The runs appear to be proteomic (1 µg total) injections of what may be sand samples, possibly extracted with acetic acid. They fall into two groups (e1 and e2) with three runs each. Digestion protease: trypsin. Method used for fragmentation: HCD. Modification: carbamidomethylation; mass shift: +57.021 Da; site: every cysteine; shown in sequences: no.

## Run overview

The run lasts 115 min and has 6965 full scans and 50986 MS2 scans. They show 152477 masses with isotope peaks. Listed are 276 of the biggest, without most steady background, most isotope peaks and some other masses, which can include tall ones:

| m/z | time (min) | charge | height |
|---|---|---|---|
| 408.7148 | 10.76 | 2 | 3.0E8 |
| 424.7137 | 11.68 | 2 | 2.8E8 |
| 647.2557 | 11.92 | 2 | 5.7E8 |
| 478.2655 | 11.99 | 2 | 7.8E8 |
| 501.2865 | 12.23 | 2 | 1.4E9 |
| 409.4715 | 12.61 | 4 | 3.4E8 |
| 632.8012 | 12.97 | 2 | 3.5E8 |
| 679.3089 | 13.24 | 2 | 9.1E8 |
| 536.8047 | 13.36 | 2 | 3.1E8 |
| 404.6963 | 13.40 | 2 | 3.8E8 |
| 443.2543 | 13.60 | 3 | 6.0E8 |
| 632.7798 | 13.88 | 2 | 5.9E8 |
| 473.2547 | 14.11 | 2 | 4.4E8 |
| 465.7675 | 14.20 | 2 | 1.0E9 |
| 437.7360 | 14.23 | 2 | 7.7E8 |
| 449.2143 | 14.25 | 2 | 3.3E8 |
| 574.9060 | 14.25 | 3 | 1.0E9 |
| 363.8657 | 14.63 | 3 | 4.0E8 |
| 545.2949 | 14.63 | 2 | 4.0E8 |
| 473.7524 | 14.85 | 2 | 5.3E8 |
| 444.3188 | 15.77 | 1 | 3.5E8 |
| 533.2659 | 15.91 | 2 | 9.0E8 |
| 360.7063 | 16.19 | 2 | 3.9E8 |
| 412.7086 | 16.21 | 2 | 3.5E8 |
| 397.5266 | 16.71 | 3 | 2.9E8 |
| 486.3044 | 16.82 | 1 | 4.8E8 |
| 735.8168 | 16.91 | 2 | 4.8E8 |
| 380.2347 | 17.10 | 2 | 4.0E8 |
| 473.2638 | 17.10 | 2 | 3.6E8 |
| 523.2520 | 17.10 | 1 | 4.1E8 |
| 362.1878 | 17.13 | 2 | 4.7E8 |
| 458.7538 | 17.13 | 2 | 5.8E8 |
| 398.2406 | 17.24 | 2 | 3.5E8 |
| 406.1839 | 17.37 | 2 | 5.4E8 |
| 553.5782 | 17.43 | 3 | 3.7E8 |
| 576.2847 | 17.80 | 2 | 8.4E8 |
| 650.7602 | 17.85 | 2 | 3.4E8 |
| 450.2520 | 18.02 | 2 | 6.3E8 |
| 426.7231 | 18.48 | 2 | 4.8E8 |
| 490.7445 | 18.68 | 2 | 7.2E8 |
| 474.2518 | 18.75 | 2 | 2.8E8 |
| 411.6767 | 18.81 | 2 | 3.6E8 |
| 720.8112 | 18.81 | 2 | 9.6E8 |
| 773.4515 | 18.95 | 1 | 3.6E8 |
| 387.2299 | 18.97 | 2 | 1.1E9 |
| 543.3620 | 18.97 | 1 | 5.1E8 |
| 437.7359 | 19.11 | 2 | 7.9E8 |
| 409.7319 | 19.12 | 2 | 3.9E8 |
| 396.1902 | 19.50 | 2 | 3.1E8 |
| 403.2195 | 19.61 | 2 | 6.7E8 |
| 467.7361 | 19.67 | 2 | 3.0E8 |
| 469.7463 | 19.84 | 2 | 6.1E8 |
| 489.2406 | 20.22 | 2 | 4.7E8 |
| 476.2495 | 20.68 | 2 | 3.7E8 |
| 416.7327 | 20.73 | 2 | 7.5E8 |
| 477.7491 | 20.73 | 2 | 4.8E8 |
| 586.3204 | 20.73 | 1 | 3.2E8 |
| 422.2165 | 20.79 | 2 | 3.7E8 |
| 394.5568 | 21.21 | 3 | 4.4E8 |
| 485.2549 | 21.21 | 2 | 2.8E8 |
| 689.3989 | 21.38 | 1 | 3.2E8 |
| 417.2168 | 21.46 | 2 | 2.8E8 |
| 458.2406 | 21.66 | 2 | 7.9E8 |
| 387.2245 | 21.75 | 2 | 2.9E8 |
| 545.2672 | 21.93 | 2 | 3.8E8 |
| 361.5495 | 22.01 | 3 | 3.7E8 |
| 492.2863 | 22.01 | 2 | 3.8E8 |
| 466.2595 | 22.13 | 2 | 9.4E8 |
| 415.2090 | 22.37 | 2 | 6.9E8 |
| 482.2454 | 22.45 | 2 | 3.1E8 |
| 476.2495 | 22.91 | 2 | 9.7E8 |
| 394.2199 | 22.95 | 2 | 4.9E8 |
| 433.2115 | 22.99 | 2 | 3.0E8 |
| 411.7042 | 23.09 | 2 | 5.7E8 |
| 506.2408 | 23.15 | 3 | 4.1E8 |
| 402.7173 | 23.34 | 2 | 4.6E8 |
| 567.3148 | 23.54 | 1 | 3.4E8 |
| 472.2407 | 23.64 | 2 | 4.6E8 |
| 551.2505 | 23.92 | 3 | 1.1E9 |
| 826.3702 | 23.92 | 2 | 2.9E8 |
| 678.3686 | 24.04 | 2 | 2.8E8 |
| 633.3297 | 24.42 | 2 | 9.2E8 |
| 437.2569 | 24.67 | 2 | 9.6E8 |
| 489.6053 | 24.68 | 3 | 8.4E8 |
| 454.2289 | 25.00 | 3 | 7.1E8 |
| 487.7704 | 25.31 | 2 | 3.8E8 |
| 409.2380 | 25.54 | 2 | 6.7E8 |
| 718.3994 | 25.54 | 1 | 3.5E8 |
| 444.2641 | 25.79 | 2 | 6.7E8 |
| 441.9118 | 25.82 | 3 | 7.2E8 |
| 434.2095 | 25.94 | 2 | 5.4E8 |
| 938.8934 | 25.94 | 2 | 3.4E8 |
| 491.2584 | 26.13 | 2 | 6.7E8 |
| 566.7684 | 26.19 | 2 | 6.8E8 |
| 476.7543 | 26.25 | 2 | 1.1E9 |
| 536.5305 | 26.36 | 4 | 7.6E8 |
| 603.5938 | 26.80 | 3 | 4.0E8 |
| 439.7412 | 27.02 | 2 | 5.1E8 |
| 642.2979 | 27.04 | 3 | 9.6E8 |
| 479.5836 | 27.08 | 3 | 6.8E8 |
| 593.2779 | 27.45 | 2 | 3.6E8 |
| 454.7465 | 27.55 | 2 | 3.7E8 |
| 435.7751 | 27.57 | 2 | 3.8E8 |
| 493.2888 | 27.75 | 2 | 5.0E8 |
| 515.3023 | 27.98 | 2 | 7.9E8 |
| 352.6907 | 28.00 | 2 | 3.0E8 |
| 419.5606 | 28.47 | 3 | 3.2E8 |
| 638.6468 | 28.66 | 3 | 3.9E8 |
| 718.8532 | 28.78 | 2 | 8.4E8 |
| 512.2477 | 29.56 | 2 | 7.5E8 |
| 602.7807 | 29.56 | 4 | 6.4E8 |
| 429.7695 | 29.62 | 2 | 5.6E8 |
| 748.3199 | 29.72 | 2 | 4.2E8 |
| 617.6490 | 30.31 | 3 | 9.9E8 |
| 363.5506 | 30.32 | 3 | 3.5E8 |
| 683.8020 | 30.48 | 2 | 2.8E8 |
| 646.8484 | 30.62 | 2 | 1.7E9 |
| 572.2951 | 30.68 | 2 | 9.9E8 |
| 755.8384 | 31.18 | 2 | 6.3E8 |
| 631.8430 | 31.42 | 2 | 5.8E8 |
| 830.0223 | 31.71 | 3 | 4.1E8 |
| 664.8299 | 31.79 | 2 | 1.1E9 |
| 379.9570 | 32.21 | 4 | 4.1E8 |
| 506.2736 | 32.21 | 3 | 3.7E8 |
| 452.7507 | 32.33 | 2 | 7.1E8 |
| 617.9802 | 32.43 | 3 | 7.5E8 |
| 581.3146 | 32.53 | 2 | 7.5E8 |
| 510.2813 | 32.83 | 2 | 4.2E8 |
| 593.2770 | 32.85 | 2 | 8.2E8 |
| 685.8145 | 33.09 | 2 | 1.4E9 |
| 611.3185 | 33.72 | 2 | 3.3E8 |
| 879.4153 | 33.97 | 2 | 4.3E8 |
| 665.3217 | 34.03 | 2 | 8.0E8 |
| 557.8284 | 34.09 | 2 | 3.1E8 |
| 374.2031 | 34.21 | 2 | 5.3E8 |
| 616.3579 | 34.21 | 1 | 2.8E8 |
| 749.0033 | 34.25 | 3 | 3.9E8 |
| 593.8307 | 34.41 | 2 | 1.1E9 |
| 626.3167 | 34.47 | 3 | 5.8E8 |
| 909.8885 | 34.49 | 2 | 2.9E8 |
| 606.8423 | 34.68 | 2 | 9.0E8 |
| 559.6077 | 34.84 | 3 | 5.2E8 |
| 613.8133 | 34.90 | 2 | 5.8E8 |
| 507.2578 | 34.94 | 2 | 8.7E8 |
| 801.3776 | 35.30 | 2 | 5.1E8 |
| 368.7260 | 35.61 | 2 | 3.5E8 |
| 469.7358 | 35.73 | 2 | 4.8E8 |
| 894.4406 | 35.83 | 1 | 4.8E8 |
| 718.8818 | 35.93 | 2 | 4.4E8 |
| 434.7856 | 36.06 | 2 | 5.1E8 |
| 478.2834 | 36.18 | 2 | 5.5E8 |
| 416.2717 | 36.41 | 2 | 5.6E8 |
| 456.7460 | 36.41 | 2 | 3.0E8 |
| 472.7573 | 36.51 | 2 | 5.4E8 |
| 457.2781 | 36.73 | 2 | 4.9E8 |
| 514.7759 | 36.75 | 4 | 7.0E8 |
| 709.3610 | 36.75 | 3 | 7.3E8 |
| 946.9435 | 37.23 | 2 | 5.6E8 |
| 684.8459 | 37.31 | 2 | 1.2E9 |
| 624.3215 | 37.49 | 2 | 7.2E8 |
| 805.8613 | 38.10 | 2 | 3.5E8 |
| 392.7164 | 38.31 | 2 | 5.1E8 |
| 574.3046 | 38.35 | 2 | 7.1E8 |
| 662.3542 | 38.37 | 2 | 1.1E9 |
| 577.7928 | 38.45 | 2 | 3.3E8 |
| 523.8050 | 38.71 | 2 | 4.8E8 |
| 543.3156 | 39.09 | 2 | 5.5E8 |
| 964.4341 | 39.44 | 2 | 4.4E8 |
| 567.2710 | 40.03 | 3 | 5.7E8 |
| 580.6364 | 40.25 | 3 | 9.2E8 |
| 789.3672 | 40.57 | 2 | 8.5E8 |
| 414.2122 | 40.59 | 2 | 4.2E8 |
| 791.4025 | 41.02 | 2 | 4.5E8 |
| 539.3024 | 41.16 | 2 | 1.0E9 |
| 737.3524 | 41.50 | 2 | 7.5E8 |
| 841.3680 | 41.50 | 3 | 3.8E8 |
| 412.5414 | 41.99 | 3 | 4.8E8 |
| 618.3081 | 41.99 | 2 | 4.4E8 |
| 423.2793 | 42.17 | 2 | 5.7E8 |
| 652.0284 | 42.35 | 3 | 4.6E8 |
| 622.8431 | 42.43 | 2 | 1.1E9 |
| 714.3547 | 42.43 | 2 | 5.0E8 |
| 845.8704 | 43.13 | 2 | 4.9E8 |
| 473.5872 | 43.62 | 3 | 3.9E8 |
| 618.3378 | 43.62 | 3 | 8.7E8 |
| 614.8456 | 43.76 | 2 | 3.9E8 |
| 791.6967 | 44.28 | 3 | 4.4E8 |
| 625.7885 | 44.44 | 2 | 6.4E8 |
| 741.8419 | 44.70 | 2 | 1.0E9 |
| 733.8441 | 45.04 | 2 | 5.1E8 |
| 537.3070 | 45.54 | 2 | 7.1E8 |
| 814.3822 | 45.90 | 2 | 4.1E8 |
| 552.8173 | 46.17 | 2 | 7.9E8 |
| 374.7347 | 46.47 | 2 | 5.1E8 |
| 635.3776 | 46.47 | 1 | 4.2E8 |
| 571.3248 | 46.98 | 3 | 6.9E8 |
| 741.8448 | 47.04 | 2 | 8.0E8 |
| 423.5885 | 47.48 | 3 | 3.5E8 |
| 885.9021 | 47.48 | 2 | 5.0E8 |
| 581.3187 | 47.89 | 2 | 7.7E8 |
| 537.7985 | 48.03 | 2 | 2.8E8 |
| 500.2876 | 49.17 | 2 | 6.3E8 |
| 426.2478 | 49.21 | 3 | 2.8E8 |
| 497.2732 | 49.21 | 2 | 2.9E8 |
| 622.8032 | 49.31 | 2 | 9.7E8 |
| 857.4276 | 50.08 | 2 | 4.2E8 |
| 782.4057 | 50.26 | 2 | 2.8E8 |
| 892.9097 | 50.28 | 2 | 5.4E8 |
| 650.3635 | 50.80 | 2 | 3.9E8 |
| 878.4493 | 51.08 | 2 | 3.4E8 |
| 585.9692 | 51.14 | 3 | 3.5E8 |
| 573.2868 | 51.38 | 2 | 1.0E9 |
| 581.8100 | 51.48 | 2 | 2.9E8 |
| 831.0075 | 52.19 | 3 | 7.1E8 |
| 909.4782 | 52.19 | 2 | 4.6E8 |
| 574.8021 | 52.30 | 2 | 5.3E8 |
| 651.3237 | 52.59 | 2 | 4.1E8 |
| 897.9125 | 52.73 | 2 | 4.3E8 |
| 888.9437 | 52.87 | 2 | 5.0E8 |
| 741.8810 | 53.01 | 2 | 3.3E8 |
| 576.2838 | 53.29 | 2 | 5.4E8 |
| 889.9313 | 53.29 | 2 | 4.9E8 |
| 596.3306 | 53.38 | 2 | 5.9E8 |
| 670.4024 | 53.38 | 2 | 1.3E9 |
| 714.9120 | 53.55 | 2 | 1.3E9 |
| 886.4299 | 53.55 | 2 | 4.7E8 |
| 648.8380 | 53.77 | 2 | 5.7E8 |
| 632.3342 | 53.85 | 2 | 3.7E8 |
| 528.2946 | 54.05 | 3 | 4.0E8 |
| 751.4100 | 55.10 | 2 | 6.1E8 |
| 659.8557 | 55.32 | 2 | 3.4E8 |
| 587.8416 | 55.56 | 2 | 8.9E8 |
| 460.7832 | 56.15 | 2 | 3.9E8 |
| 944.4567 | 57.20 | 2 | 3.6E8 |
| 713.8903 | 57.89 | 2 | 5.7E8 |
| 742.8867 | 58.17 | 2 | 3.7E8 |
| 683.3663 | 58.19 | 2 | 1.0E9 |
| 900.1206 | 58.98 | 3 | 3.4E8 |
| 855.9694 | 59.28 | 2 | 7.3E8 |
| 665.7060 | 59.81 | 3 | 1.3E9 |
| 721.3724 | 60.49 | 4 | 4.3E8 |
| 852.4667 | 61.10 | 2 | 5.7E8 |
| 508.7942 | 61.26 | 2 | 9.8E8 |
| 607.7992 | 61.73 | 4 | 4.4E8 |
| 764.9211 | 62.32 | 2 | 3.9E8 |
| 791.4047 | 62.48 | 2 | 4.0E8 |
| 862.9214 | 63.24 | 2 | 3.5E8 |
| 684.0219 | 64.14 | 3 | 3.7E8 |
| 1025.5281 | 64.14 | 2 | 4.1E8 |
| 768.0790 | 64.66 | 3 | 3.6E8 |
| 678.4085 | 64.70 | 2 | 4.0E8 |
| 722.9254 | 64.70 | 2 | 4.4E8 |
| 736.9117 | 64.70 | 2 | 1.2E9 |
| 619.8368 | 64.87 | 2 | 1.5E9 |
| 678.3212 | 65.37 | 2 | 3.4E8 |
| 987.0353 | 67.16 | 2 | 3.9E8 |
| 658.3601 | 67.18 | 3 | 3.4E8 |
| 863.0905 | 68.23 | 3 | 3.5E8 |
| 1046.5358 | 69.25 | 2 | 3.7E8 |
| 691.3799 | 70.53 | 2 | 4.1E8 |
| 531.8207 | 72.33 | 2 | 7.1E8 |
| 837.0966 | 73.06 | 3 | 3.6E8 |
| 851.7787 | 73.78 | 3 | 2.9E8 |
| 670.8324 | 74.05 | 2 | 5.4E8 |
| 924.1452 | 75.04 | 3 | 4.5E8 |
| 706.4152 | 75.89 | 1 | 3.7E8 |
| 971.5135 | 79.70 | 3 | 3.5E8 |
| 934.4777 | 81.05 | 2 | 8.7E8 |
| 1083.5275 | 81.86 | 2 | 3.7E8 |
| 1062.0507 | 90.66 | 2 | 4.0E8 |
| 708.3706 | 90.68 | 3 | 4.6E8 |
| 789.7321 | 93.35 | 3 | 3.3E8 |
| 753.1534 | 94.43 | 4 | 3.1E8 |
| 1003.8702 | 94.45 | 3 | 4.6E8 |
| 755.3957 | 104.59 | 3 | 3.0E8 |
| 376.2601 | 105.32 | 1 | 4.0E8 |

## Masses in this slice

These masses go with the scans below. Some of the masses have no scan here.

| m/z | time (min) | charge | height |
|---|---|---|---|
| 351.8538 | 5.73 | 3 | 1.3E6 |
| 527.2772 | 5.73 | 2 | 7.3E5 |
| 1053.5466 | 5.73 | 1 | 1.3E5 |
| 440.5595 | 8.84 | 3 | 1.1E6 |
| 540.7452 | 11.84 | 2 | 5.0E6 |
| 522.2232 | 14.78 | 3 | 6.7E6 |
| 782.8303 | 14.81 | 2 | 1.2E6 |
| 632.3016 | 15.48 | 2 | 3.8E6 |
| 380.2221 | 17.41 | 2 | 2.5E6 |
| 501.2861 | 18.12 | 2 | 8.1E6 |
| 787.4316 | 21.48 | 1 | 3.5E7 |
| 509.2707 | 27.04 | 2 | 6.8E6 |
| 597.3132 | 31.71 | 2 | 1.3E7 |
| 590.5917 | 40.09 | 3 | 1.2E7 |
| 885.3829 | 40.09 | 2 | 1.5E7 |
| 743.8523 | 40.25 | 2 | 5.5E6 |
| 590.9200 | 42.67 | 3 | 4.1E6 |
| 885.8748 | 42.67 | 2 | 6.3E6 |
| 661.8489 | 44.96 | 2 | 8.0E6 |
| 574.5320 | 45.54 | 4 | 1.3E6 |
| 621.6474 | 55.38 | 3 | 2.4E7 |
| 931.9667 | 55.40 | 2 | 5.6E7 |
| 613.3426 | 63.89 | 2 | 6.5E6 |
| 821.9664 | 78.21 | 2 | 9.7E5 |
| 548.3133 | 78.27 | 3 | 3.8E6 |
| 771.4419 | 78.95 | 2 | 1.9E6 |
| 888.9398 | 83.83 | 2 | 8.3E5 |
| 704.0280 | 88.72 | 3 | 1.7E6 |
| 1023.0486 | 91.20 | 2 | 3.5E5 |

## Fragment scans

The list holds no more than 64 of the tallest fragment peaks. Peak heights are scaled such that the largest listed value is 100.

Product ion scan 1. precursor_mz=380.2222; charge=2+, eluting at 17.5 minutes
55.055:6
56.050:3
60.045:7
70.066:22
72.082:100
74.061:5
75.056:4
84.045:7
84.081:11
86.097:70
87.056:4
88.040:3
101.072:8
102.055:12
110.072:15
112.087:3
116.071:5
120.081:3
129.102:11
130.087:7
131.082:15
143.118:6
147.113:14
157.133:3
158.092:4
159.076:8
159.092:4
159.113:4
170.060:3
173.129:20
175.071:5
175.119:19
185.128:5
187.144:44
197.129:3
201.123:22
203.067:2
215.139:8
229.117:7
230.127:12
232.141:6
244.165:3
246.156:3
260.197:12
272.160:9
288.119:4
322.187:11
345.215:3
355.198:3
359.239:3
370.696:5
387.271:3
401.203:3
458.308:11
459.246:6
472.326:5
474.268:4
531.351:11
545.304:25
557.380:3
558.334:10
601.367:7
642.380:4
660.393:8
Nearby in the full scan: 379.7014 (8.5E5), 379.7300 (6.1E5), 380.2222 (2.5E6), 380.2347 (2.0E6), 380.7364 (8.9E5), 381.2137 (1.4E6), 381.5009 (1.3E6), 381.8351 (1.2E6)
Proposed peptides:
1. SAELLAR | 0.98
Annotation:
a1	60.045
imm E-H2O	84.045
imm L/I	86.097
imm E	102.055
imm R-NH3	112.087
a2	131.082
y1-NH3	158.092
b2	159.076
y1	175.119
y2	246.156
b3	288.119
y3	359.239
b4	401.203
y4	472.326
y5	601.367

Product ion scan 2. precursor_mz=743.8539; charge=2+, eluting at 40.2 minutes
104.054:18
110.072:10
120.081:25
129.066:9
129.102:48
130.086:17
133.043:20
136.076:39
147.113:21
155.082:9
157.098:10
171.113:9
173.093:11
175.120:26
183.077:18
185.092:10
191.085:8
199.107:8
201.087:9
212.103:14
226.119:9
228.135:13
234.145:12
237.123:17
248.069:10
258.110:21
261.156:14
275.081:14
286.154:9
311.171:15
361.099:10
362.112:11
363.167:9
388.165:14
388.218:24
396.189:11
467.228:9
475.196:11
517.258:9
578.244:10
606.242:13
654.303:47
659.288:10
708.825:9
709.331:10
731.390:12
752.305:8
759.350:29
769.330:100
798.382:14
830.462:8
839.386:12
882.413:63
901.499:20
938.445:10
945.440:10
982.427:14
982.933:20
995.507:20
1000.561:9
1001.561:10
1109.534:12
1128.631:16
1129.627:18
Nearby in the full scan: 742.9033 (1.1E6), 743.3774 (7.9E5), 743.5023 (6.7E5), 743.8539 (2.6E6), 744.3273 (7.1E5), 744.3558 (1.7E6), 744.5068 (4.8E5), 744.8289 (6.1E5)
Proposed peptides: no peptide assigned

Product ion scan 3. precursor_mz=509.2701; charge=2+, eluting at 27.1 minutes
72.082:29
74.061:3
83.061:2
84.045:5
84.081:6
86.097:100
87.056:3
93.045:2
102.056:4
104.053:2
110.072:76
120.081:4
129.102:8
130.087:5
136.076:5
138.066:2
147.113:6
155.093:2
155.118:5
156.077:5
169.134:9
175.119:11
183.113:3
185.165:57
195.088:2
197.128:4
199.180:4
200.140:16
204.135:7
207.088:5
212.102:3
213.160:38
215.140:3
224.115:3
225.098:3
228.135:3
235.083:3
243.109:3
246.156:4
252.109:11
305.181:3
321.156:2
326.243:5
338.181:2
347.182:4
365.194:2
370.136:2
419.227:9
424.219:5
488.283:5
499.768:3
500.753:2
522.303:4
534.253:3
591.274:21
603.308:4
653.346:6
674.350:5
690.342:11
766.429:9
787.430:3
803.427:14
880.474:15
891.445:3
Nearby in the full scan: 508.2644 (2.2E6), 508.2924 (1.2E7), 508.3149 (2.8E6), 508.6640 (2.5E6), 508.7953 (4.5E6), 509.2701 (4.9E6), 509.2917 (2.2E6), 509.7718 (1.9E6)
Proposed peptides:
1. HNLMAIYR | 0.99
Annotation:
imm L/I	86.097
imm N	87.056
imm M	104.053
imm H	110.072
imm Y	136.076
y1	175.119
int. NL-CO	200.140
a2	224.115
int. NL	228.135
b2-NH3	235.083
b2	252.109
y2-NH3	321.156
y2	338.181
b3-H2O	347.182
b3	365.194
precursor-NH3++	500.753
y4	522.303
y5	653.346
y6	766.429
y7	880.474

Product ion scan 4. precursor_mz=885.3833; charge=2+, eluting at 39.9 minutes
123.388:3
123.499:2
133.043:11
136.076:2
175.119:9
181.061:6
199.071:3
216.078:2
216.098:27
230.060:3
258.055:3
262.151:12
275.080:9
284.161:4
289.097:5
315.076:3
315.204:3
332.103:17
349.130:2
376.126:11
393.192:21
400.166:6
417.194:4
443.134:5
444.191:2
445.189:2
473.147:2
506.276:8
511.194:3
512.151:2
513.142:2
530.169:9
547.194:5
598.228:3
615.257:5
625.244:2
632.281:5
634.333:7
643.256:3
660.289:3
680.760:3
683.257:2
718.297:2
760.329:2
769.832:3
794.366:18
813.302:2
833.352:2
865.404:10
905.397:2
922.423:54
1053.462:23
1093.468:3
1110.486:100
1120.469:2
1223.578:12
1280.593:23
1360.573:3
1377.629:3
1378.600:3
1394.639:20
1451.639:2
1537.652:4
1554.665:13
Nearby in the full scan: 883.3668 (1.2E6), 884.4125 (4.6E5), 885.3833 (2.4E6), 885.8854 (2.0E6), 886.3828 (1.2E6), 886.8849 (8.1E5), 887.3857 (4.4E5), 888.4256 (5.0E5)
Proposed peptides:
1. SQCNGLGMGACQIMSR | 0.99
Annotation:
imm C(cam)	133.043
y1	175.119
b2-NH3	199.071
b2	216.098
y2	262.151
int. CN	275.080
int. QC	289.097
int. CNG	332.103
b3	376.126
y3	393.192
int. CNGL	445.189
b4-NH3	473.147
y4	506.276
b5-NH3	530.169
b5	547.194
y12-NH3++	632.281
y5	634.333
b6-NH3	643.256
y6	794.366
y15-NH3++	833.352
y7	865.404
y8-NH3	905.397
y8	922.423
y9	1053.462
y10-NH3	1093.468
y10	1110.486
y11	1223.578
y12	1280.593
y13	1394.639
y14-NH3	1537.652
y14	1554.665

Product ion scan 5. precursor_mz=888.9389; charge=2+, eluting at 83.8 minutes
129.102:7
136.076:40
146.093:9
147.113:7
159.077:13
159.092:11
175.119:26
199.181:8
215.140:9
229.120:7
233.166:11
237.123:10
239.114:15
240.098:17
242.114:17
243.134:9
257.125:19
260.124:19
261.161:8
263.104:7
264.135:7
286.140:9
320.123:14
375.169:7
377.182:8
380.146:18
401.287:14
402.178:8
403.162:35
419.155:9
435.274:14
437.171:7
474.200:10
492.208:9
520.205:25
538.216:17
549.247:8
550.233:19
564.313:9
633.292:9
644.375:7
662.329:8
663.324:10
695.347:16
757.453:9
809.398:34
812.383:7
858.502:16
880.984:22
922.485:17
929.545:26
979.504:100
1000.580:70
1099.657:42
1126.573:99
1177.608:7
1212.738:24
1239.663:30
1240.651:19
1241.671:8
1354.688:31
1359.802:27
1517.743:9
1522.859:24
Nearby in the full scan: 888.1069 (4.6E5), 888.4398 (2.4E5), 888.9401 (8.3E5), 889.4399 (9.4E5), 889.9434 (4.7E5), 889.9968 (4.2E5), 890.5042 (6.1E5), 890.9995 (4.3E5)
Proposed peptides:
1. TGTYDLFGLNMEFLR | 0.99
Annotation:
imm Y	136.076
b2	159.077
y1	175.119
int. DL	229.120
int. LF-CO	233.166
b3-H2O	242.114
b3	260.124
int. LF	261.161
int. TYD	380.146
y3	435.274
int. GTYD	437.171
b5-H2O	520.205
b5	538.216
y4	564.313
b6-H2O	633.292
y5	695.347
y6	809.398
y7	922.485
y8	979.504
y9	1126.573
y10	1239.663
y11	1354.688
y12	1517.743

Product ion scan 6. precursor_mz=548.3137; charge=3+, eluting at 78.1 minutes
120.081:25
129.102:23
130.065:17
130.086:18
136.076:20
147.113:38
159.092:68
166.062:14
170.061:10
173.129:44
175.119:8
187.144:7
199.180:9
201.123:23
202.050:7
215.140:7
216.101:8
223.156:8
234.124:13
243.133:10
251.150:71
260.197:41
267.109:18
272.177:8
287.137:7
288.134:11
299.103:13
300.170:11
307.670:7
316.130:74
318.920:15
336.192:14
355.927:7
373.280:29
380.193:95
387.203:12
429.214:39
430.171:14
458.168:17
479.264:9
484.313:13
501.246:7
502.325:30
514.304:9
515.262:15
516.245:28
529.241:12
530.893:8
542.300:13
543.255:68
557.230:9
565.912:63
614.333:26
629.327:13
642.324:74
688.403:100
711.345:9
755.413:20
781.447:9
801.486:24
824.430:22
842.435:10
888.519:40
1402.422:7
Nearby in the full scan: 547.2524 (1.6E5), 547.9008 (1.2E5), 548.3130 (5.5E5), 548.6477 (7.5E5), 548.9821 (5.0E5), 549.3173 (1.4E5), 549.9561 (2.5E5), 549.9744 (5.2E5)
Proposed peptides:
1. LHEYVLSLWEILK | 0.99
Annotation:
y1-H2O	129.102
y1-NH3	130.086
imm Y	136.076
y1	147.113
imm W	159.092
int. LS-CO	173.129
y3++	187.144
int. LS	201.123
int. EI-CO	215.140
a2	223.156
int. EI	243.133
b2	251.150
y2	260.197
int. HE	267.109
int. LW-CO	272.177
int. WE-CO	288.134
int. LW	300.170
int. WE	316.130
y5-NH3++	336.192
y3	373.280
b3	380.193
int. SLW	387.203
int. LWE	429.214
int. HEY	430.171
y4-H2O	484.313
y4	502.325
a4	515.262
int. SLWE	516.245
int. HEYV	529.241
int. LWEI	542.300
b4	543.255
a5	614.333
b5	642.324
y5	688.403
b6	755.413
y6	801.486
b7-H2O	824.430
b7	842.435
y7	888.519

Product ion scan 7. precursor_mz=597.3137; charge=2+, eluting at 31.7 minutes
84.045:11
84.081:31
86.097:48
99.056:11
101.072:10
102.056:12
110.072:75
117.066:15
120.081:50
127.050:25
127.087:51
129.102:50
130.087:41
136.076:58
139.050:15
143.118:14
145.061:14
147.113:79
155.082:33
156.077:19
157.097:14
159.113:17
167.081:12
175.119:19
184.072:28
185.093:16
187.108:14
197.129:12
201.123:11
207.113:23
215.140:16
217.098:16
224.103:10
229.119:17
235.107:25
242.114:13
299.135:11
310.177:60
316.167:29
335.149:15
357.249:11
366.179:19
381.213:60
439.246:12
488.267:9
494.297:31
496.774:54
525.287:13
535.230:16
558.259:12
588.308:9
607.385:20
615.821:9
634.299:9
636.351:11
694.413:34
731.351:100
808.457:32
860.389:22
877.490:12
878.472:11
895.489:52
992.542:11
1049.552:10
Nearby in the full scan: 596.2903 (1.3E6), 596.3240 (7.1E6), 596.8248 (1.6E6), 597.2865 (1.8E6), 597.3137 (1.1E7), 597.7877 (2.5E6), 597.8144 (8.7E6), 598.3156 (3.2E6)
Proposed peptides:
1. GSGPSNSLLAYK | 0.99
Annotation:
imm K-NH3	84.081
imm L/I	86.097
a2	117.066
b2-H2O	127.050
int. GP-CO	127.087
y1-H2O	129.102
y1-NH3	130.087
imm Y	136.076
b2	145.061
y1	147.113
int. GP	155.082
int. PS-CO	157.097
int. PS-H2O	167.081
b3-H2O	184.072
int. PS	185.093
int. SL	201.123
int. AY-CO	207.113
int. SGP-H2O	224.103
int. AY	235.107
int. SGP	242.114
b4	299.135
y2	310.177
y3	381.213
y8-H2O++	439.246
y4	494.297
y9++	496.774
y10++	525.287
precursor-H2O++	588.308
y5	607.385
y6	694.413
y7	808.457
y8	895.489
y9	992.542

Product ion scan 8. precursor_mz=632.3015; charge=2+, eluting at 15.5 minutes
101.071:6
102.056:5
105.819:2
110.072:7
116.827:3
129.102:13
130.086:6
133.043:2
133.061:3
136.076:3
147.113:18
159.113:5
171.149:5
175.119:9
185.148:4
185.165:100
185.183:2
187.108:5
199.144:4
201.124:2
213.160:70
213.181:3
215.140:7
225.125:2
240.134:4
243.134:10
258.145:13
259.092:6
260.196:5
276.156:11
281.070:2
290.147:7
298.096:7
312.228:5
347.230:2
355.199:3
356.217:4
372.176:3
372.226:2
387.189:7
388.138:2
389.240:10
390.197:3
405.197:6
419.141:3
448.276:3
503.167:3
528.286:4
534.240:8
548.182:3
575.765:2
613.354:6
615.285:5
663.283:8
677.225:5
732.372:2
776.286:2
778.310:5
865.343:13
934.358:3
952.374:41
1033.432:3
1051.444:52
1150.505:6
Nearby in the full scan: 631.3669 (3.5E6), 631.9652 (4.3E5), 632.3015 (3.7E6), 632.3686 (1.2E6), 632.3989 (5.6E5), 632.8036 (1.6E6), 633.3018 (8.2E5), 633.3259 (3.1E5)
Proposed peptides:
1. IVVSSDEEEEK | 0.99
Annotation:
imm E	102.056
y1-H2O	129.102
y1-NH3	130.086
y1	147.113
int. VS-CO	159.113
int. VV-CO	171.149
a2	185.165
int. VS	187.108
int. VV	199.144
b2	213.160
y2-H2O	258.145
int. EE	259.092
y2	276.156
b3	312.228
y3-H2O	387.189
int. EEE	388.138
y3	405.197
int. SSDE	419.141
y4	534.240
y10++	575.765
y5	663.283
y6	778.310
y7	865.343
y8-H2O	934.358
y8	952.374
y9-H2O	1033.432
y9	1051.444
y10	1150.505

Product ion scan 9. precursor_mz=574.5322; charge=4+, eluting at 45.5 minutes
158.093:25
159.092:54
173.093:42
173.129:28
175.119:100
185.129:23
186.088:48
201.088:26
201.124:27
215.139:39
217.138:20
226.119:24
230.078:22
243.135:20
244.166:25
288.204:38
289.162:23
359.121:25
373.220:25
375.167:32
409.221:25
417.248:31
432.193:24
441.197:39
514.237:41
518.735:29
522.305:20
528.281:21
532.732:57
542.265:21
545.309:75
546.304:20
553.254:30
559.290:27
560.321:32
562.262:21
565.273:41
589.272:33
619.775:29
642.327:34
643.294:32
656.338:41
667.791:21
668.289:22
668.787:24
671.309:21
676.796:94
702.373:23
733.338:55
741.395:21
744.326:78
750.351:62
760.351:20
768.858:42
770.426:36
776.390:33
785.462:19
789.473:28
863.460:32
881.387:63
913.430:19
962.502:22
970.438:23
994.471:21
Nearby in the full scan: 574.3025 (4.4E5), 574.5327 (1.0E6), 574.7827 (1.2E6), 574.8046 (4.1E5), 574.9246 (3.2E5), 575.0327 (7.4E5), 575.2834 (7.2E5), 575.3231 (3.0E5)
Proposed peptides:
1. NPYLATVAINDELHTEHSDR | 0.99
Annotation:
y1-NH3	158.093
int. AT	173.093
int. TV-CO	173.129
y1	175.119
int. LA	185.129
int. TV	201.124
int. EL-CO	215.139
int. ND	230.078
int. EL	243.135
int. NDE	359.121
b3	375.167
y7-H2O++	432.193
y7++	441.197
y4	514.237
b5-NH3	542.265
y9-H2O++	553.254
b5	559.290
y9++	562.262
y10++	619.775
b6-H2O	642.327
y11-H2O++	667.791
y11-NH3++	668.289
y11-NH3++ isotope	668.787
y11++	676.796
y12++	733.338
b7-H2O	741.395
y6	744.326
y13-NH3++	760.351
y13++	768.858
b14++	776.390
y7	881.387
y8	994.471

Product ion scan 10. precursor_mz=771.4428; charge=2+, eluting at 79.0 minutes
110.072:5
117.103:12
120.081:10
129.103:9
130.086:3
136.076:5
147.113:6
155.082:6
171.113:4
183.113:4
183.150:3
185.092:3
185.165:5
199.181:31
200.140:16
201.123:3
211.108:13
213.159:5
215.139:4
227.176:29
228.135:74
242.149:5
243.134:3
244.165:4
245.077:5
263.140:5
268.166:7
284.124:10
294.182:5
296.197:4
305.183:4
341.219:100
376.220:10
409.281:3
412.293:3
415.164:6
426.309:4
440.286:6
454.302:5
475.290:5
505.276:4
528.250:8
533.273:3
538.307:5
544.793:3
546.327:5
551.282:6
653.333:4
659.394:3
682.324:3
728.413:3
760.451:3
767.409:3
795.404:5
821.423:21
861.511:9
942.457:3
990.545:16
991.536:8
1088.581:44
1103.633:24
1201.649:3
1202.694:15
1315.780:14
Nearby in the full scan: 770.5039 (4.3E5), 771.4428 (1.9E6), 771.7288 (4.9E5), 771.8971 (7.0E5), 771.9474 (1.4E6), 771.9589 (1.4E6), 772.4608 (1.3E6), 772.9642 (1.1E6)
Proposed peptides:
1. IINLPGLPADMLFK | 0.99
Annotation:
imm F	120.081
y1-H2O	129.103
y1-NH3	130.086
y1	147.113
int. PG	155.082
int. GL	171.113
a2	199.181
b2	227.176
int. LPG	268.166
int. PAD	284.124
y2	294.182
b3	341.219
int. PADM	415.164
a4	426.309
b4	454.302
int. PADML	528.250
y4	538.307
y10++	544.793
int. PGLPAD	551.282
y5	653.333
y7	821.423
y9	991.536
y10	1088.581
Apparently also in the isolation window: VQLVIETTLAVAGTK (2+), giving b2 228.135, y3 305.183, y4 376.220, b4 440.286, y5 475.290, y6 546.327, y10 990.545, y11 1103.633, y12 1202.694, y13 1315.780

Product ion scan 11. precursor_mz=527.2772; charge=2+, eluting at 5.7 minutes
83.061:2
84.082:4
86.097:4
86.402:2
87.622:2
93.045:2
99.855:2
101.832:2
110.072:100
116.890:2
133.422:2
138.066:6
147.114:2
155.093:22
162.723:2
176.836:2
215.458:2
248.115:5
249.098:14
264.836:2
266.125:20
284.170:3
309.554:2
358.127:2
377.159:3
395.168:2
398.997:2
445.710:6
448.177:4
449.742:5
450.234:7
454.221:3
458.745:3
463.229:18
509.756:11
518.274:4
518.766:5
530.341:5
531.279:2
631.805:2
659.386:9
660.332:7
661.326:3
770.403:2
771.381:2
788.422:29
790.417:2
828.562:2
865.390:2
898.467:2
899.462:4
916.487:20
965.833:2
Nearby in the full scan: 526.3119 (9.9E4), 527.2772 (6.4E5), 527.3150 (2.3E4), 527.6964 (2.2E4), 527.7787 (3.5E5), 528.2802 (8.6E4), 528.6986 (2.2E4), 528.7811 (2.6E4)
Proposed peptides:
1. HQEEINRK | 0.99
Annotation:
imm K-NH3	84.082
imm L/I	86.097
imm H	110.072
y1	147.114
b2-H2O	248.115
b2-NH3	249.098
b2	266.125
b3-H2O	377.159
b3	395.168
b7-NH3++	445.710
y7-H2O++	449.742
y7-NH3++	450.234
b7++	454.221
y7++	458.745
precursor-H2O++	518.274
precursor-NH3++	518.766
y4	530.341
y5	659.386
y6	788.422
y7-H2O	898.467
y7-NH3	899.462
y7	916.487

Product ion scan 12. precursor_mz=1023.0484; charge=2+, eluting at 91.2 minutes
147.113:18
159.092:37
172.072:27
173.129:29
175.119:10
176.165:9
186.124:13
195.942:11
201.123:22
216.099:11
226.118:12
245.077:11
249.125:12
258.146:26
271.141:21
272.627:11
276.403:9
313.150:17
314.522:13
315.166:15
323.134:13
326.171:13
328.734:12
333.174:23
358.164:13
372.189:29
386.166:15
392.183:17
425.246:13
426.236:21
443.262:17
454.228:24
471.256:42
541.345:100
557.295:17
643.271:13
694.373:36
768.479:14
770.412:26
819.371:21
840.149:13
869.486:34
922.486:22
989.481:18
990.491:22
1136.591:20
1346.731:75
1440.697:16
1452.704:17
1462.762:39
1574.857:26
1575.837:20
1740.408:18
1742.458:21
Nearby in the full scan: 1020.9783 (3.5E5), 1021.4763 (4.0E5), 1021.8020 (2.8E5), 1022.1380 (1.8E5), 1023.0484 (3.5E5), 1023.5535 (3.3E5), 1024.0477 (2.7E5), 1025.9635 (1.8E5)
Proposed peptides:
1. SLGNVIDPLDVLDGITFEK | 0.99
Annotation:
y1	147.113
a2	173.129
b2	201.123
b3	258.146
int. GNV	271.141
int. IDP	326.171
b4	372.189
a5	443.262
b5-NH3	454.228
b5	471.256
y6	694.373
y8	922.486
y10	1136.591
y12	1346.731
y14	1574.857

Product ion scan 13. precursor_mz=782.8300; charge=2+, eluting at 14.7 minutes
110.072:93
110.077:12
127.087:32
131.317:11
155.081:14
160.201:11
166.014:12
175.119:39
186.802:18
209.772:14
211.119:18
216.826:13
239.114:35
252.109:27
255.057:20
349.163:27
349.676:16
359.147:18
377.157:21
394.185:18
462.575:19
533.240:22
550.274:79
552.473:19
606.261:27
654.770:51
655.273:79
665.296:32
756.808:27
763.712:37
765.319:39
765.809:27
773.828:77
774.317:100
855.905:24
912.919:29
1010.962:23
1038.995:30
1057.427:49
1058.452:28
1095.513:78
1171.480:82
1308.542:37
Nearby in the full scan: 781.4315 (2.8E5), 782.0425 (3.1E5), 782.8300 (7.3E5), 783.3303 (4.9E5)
Proposed peptides:
1. QQHNNYDDNFNR | 0.99
Annotation:
imm H	110.072
y1	175.119
b2-H2O	239.114
int. HN	252.109
b3-NH3	377.157
b3	394.185
y4-NH3	533.240
y4	550.274
y10++	654.770
y10++ isotope	655.273
y5	665.296
precursor-H2O++	773.828
precursor-NH3++	774.317
y8	1057.427
y9	1171.480
y10	1308.542

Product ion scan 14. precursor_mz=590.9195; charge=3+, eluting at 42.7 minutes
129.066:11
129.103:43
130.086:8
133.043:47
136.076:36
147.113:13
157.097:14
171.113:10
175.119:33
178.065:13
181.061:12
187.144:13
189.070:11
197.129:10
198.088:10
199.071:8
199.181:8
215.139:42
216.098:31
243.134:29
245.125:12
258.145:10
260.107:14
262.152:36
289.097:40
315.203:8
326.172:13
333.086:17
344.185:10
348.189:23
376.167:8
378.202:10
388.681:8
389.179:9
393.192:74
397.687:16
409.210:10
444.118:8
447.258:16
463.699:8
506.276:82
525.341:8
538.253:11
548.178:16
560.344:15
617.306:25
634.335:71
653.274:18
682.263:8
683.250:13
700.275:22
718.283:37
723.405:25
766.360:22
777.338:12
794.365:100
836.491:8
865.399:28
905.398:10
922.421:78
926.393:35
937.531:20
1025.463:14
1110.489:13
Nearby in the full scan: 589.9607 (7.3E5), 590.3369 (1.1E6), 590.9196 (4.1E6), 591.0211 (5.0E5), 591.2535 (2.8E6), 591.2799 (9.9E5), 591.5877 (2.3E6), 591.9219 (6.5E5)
Relative to scan 4, the neutral mass is about 0.98 Da heavier. Recurring here: scan 4's y2, y3, y4, y5, y6, y7, y8 and y10. Shifted by that mass: that scan's b5 to 548.178.
Proposed peptides:
1. SQCN[Deamidated]GLGMGACQIMSR | 0.95
Annotation:
int. GA	129.066
imm C(cam)	133.043
int. GL	171.113
y1	175.119
int. GM	189.070
b2-H2O	198.088
b2-NH3	199.071
b2	216.098
y2-NH3	245.125
int. MGA	260.107
y2	262.152
int. QC	289.097
int. CN[Deamidated]G	333.086
y3-NH3	376.167
y6-H2O++	388.681
y3	393.192
y6++	397.687
y4	506.276
b5	548.178
y5-NH3	617.306
y5	634.335
b7-H2O	700.275
b7	718.283
y6-NH3	777.338
y6	794.365
y7	865.399
y8-NH3	905.398
y8	922.421
y10	1110.489

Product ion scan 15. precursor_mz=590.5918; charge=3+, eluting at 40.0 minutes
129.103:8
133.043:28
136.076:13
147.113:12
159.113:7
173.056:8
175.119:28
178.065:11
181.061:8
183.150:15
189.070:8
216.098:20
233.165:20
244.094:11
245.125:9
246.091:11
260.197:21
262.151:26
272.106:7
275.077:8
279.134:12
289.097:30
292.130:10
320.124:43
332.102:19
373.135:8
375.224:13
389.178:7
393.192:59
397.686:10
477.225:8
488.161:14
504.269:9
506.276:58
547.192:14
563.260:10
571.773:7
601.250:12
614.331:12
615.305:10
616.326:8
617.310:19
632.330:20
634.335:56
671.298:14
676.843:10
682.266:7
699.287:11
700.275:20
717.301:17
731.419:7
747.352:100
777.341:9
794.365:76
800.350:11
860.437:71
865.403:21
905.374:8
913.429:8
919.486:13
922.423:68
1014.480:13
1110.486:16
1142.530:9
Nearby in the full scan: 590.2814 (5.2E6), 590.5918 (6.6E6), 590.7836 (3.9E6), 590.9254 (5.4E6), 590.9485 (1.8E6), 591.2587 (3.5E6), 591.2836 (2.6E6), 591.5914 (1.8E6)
The same neutral mass as scan 4, in a different charge state and at about the same time. The peaks in common include that scan's y2, y3, y4, y5, y6, y7, y8 and y10.
Proposed peptides:
1. SQCNGLGMGACQIMSR | 0.99
Annotation:
imm C(cam)	133.043
y1	175.119
int. GM	189.070
b2	216.098
y2-NH3	245.125
int. GMG	246.091
y2	262.151
int. QC	289.097
int. CNG	332.102
y3	393.192
y6++	397.686
y4	506.276
b5	547.192
y5-H2O	616.326
y5-NH3	617.310
y5	634.335
b7-H2O	699.287
b7-NH3	700.275
b7	717.301
y6-NH3	777.341
y6	794.365
y7	865.403
y8	922.423
y10	1110.486
Apparently also in the isolation window: ASMEPIQTLEGHGGMGR (3+), giving y5 477.225, y8 800.350, y9 913.429, y10 1014.480, y11 1142.530

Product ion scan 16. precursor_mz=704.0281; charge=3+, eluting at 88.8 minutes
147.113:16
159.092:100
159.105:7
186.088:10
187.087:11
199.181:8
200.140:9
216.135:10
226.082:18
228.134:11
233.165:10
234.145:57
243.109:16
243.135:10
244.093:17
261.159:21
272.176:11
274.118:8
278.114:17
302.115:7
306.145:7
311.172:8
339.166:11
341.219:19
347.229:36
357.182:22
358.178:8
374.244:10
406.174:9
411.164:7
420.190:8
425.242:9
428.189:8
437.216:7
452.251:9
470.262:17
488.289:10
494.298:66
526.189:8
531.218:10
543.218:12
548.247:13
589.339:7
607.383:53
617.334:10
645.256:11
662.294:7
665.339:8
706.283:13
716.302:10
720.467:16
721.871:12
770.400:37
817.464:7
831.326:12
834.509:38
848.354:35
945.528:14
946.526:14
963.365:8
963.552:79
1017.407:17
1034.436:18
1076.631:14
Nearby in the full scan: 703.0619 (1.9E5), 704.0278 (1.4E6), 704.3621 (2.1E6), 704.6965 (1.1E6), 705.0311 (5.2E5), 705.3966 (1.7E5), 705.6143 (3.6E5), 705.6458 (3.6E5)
Proposed peptides:
1. AAYNQNADWIENLLFLSK | 0.99
Annotation:
y1	147.113
imm W	159.092
int. NA	186.088
int. NL-CO	200.140
y2-H2O	216.135
int. EN-H2O	226.082
int. NL	228.134
int. LF-CO	233.165
y2	234.145
int. NQ	243.109
int. IE	243.135
int. EN	244.093
int. LF	261.159
int. DW-CO	274.118
int. YN	278.114
int. DW	302.115
b3	306.145
int. NLL	341.219
y3	347.229
int. LLF	374.244
int. YNQ	406.174
b4	420.190
int. NQNA	428.189
int. IENL	470.262
int. NLLF	488.289
y4	494.298
b5-NH3	531.218
b5	548.247
y5	607.383
b6	662.294
b7-NH3	716.302
y6	720.467
b8-NH3	831.326
y7	834.509
b8	848.354
y8-NH3	946.526
y8	963.552
b9-NH3	1017.407
b9	1034.436
y9	1076.631

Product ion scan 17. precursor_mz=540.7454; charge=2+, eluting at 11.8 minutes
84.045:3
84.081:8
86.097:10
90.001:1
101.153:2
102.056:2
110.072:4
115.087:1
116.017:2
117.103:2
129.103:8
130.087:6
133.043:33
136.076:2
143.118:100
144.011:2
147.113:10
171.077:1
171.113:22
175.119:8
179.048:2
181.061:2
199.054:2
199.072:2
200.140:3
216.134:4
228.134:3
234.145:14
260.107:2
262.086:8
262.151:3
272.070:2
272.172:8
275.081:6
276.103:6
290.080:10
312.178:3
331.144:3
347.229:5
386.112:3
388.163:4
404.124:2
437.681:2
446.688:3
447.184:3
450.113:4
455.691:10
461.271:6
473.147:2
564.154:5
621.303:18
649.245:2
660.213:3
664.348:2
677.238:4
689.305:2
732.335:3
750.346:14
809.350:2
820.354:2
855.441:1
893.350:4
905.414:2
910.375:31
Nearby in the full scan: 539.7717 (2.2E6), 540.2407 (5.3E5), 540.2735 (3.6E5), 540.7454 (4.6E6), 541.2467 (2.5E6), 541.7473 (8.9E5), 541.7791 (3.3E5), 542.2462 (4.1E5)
Proposed peptides:
1. AVCECNLSK | 0.99
Annotation:
imm E-H2O	84.045
imm K-NH3	84.081
imm L/I	86.097
imm E	102.056
y1-H2O	129.103
y1-NH3	130.087
imm C(cam)	133.043
a2	143.118
y1	147.113
b2	171.113
int. NL-CO	200.140
y2-H2O	216.134
int. NL	228.134
y2	234.145
int. VC	260.107
int. CE-CO	262.086
int. CE-H2O	272.070
int. CN	275.081
int. CE	290.080
b3	331.144
y3	347.229
int. ECN-H2O	386.112
int. CNL	388.163
int. ECN	404.124
y7-H2O++	446.688
int. CEC	450.113
y7++	455.691
y4	461.271
int. CECN	564.154
y5	621.303
y6-H2O	732.335
y6	750.346
y7-NH3	893.350
y7	910.375

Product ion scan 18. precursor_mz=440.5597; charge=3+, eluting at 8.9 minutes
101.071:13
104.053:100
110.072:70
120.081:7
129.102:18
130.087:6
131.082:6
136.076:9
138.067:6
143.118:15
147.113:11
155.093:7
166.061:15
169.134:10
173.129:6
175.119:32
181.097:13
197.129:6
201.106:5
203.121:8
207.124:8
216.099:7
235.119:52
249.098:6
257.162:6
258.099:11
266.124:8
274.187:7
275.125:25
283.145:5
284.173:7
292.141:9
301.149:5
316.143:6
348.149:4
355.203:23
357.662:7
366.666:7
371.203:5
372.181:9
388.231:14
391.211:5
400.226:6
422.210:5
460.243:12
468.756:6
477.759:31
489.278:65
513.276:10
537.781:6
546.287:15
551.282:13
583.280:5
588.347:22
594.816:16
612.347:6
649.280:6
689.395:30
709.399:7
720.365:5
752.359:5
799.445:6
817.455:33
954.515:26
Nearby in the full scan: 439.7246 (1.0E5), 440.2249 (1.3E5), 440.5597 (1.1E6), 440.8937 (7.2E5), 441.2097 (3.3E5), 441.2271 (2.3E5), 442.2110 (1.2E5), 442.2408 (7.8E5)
Proposed peptides:
1. MPHHQTVTNVR | 0.99
Annotation:
imm Q	101.071
imm M	104.053
imm H	110.072
y1	175.119
a2	201.106
int. PH-CO	207.124
int. TN	216.099
int. PH	235.119
y2-NH3	257.162
int. HQ	266.124
y2	274.187
int. HH	275.125
b5++	316.143
b3-H2O	348.149
b6-H2O++	357.662
b6++	366.666
y3-NH3	371.203
int. PHH	372.181
y3	388.231
y7-H2O++	400.226
y8-H2O++	468.756
y8++	477.759
y4	489.278
y9-NH3++	537.781
y9++	546.287
y5	588.347
y10++	594.816
y6	689.395
y7-H2O	799.445
y7	817.455
y8	954.515

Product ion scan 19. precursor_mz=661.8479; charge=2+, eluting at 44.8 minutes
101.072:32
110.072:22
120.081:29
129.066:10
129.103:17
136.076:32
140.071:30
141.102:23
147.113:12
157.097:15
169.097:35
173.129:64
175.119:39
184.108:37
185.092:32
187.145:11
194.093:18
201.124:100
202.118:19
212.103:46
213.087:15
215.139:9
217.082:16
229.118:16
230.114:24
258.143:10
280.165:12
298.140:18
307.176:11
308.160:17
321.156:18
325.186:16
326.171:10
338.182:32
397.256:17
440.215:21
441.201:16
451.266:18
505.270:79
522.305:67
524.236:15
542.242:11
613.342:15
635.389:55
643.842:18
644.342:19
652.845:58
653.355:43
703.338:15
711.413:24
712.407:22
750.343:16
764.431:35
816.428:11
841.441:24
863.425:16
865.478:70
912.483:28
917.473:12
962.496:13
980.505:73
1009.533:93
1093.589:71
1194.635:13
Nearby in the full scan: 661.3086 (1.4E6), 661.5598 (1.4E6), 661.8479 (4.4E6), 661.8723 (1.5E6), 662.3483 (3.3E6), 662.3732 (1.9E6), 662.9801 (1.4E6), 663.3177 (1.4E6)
Proposed peptides:
1. QTLDTEIAIYR | 0.90
Annotation:
a1	101.072
imm Y	136.076
y1	175.119
int. TL-CO	187.145
a2	202.118
b2-H2O	212.103
b2-NH3	213.087
int. TL	215.139
int. DT	217.082
int. LD	229.118
b2	230.114
y2-NH3	321.156
b3-H2O	325.186
b3-NH3	326.171
y2	338.182
b4-H2O	440.215
b4-NH3	441.201
y3	451.266
y4	522.305
b5-NH3	542.242
y5	635.389
precursor-H2O++	652.845
y6	764.431
y7	865.478
y8-H2O	962.496
y8	980.505
y9	1093.589
y10	1194.635
Apparently also in the isolation window: SLIPAEVSEHLK (2+), giving y1 147.113, b2 201.124, y3 397.256, y7 841.441, y8 912.483, y9 1009.533

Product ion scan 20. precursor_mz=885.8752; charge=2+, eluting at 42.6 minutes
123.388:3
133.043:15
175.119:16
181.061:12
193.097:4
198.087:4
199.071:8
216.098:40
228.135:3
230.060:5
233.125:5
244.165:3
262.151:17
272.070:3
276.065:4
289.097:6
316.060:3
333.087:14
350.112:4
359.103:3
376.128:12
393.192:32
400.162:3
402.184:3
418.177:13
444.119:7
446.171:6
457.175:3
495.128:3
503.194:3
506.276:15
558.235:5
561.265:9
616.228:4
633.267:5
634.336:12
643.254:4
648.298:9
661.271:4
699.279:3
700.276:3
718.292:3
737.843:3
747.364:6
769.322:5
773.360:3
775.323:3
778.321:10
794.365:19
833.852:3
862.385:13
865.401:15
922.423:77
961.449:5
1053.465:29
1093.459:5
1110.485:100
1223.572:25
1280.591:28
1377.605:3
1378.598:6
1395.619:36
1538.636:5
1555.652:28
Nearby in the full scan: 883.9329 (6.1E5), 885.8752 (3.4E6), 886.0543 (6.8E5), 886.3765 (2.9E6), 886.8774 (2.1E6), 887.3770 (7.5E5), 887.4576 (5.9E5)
The same neutral mass as scan 14, at another charge and at about the same time. The peaks in common include that scan's y2, y3, y4, y5, y6, y7, y8 and y10.
Proposed peptides:
1. SQCN[Deamidated]GLGMGACQIMSR | 0.99
Annotation:
imm C(cam)	133.043
y1	175.119
b2-H2O	198.087
b2-NH3	199.071
b2	216.098
int. GLG	228.135
y2	262.151
int. CN[Deamidated]	276.065
int. QC	289.097
int. CN[Deamidated]G	333.087
b3-NH3	359.103
b3	376.128
y3	393.192
int. CN[Deamidated]GL	446.171
y4	506.276
y5	634.336
b6-H2O	643.254
b7-H2O	700.276
y14-H2O++	769.322
y14++	778.321
y6	794.365
y15-NH3++	833.852
y7	865.401
y8	922.423
y9	1053.465
y10-NH3	1093.459
y10	1110.485
y11	1223.572
y12	1280.591
y13-H2O	1377.605
y13-NH3	1378.598
y13	1395.619
y14-NH3	1538.636
y14	1555.652

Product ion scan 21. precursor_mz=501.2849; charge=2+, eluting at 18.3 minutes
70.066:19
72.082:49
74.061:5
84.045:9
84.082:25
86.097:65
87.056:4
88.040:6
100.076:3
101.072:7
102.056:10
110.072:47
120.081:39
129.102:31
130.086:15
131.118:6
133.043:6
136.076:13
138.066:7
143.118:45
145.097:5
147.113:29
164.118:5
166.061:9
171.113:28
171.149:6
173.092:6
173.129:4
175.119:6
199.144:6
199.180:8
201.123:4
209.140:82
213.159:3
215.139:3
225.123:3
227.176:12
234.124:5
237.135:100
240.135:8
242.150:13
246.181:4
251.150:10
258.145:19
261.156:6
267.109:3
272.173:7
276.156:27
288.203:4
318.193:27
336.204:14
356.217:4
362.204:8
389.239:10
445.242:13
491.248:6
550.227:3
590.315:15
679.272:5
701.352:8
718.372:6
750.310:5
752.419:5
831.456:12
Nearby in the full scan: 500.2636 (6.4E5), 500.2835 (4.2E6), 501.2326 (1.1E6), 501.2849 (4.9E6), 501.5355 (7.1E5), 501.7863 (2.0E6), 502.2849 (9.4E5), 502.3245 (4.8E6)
Proposed peptides:
1. AVLQVETNK | 0.99
Annotation:
imm V	72.082
imm T	74.061
imm E-H2O	84.045
imm K-NH3	84.082
imm L/I	86.097
imm N	87.056
imm Q	101.072
imm E	102.056
y1-H2O	129.102
y1-NH3	130.086
a2	143.118
y1	147.113
b2	171.113
y2	261.156
y3	362.204
y4	491.248
y5	590.315
y6-NH3	701.352
y6	718.372
y7	831.456

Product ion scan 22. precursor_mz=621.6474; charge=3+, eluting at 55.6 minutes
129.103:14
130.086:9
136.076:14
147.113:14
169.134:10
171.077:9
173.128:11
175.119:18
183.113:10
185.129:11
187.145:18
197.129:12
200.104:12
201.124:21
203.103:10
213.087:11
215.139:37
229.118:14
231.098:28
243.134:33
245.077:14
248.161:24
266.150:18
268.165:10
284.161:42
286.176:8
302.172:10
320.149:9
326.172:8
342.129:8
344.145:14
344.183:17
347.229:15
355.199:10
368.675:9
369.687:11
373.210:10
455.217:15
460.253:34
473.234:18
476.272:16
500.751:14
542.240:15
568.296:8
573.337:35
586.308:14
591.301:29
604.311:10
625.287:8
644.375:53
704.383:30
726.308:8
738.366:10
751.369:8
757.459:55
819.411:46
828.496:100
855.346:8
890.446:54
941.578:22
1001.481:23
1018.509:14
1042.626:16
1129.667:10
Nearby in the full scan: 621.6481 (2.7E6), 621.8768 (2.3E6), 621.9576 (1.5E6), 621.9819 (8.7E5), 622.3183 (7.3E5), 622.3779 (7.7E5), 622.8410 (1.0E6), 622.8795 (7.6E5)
Proposed peptides:
1. LETELSTAQADLDEVTK | 0.99
Annotation:
y1-H2O	129.103
y1-NH3	130.086
y1	147.113
a2	215.139
b2	243.134
y2	248.161
int. LST-H2O	284.161
int. LST	302.172
b3-H2O	326.172
int. DLD	344.145
b3	344.183
y3	347.229
int. LSTA	373.210
b4-H2O	455.217
y4	476.272
y9-H2O++	500.751
b5-H2O	568.296
b5	586.308
y5	591.301
y6	704.383
y14-H2O++	751.369
y7	819.411
y8	890.446
y9-NH3	1001.481
y9	1018.509

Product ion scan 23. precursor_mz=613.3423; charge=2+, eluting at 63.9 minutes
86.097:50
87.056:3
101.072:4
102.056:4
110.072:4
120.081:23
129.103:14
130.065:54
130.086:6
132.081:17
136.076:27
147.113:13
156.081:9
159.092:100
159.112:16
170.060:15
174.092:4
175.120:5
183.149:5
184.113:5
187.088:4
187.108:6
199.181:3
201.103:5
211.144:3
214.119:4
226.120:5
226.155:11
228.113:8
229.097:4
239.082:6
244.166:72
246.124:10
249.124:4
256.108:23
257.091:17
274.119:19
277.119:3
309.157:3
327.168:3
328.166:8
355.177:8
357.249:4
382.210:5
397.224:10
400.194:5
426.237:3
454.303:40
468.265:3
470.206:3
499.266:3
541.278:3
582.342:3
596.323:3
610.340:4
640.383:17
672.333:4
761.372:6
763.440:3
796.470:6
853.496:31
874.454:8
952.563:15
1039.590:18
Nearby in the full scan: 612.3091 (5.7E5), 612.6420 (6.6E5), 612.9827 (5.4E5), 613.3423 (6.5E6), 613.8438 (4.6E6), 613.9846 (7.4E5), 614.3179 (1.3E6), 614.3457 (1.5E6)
Proposed peptides:
1. WSVGGVWPLPK | 0.99
Annotation:
imm L/I	86.097
y1-H2O	129.103
y1-NH3	130.086
y1	147.113
imm W	159.092
int. SV-CO	159.112
int. PL-CO	183.149
int. SV	187.108
int. PL	211.144
int. VGG	214.119
y2-H2O	226.155
y2	244.166
a2	246.124
b2-H2O	256.108
b2	274.119
b3-H2O	355.177
y3	357.249
int. WPL	397.224
y4	454.303
y5	640.383
y7	796.470
y8	853.496
y9	952.563
y10	1039.590

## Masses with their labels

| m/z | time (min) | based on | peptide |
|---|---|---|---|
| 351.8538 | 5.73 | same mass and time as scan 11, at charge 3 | HQEEINRK |
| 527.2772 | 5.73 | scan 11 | HQEEINRK |
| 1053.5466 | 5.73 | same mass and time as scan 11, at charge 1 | HQEEINRK |
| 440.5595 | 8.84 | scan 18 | MPHHQTVTNVR |
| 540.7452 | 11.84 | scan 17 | AVCECNLSK |
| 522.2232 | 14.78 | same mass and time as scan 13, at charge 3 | QQHNNYDDNFNR |
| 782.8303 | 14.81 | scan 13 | QQHNNYDDNFNR |
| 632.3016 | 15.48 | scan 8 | IVVSSDEEEEK |
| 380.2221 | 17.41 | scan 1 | SAELLAR |
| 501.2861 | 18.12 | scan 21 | AVLQVETNK |
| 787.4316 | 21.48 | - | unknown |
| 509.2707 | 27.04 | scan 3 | HNLMAIYR |
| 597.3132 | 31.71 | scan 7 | GSGPSNSLLAYK |
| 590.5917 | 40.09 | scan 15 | SQCNGLGMGACQIMSR |
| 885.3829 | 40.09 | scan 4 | SQCNGLGMGACQIMSR |
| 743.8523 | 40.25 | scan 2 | unknown |
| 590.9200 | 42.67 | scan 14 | SQCN[Deamidated]GLGMGACQIMSR |
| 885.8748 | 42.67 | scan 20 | SQCN[Deamidated]GLGMGACQIMSR |
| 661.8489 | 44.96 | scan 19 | QTLDTEIAIYR |
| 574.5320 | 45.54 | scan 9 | NPYLATVAINDELHTEHSDR |
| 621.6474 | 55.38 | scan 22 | LETELSTAQADLDEVTK |
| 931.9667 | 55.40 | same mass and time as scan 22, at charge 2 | LETELSTAQADLDEVTK |
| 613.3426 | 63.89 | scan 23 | WSVGGVWPLPK |
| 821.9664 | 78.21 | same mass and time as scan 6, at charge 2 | LHEYVLSLWEILK |
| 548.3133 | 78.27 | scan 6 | LHEYVLSLWEILK |
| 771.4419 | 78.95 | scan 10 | IINLPGLPADMLFK |
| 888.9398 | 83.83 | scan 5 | TGTYDLFGLNMEFLR |
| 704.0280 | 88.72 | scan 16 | AAYNQNADWIENLLFLSK |
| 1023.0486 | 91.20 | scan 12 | SLGNVIDPLDVLDGITFEK |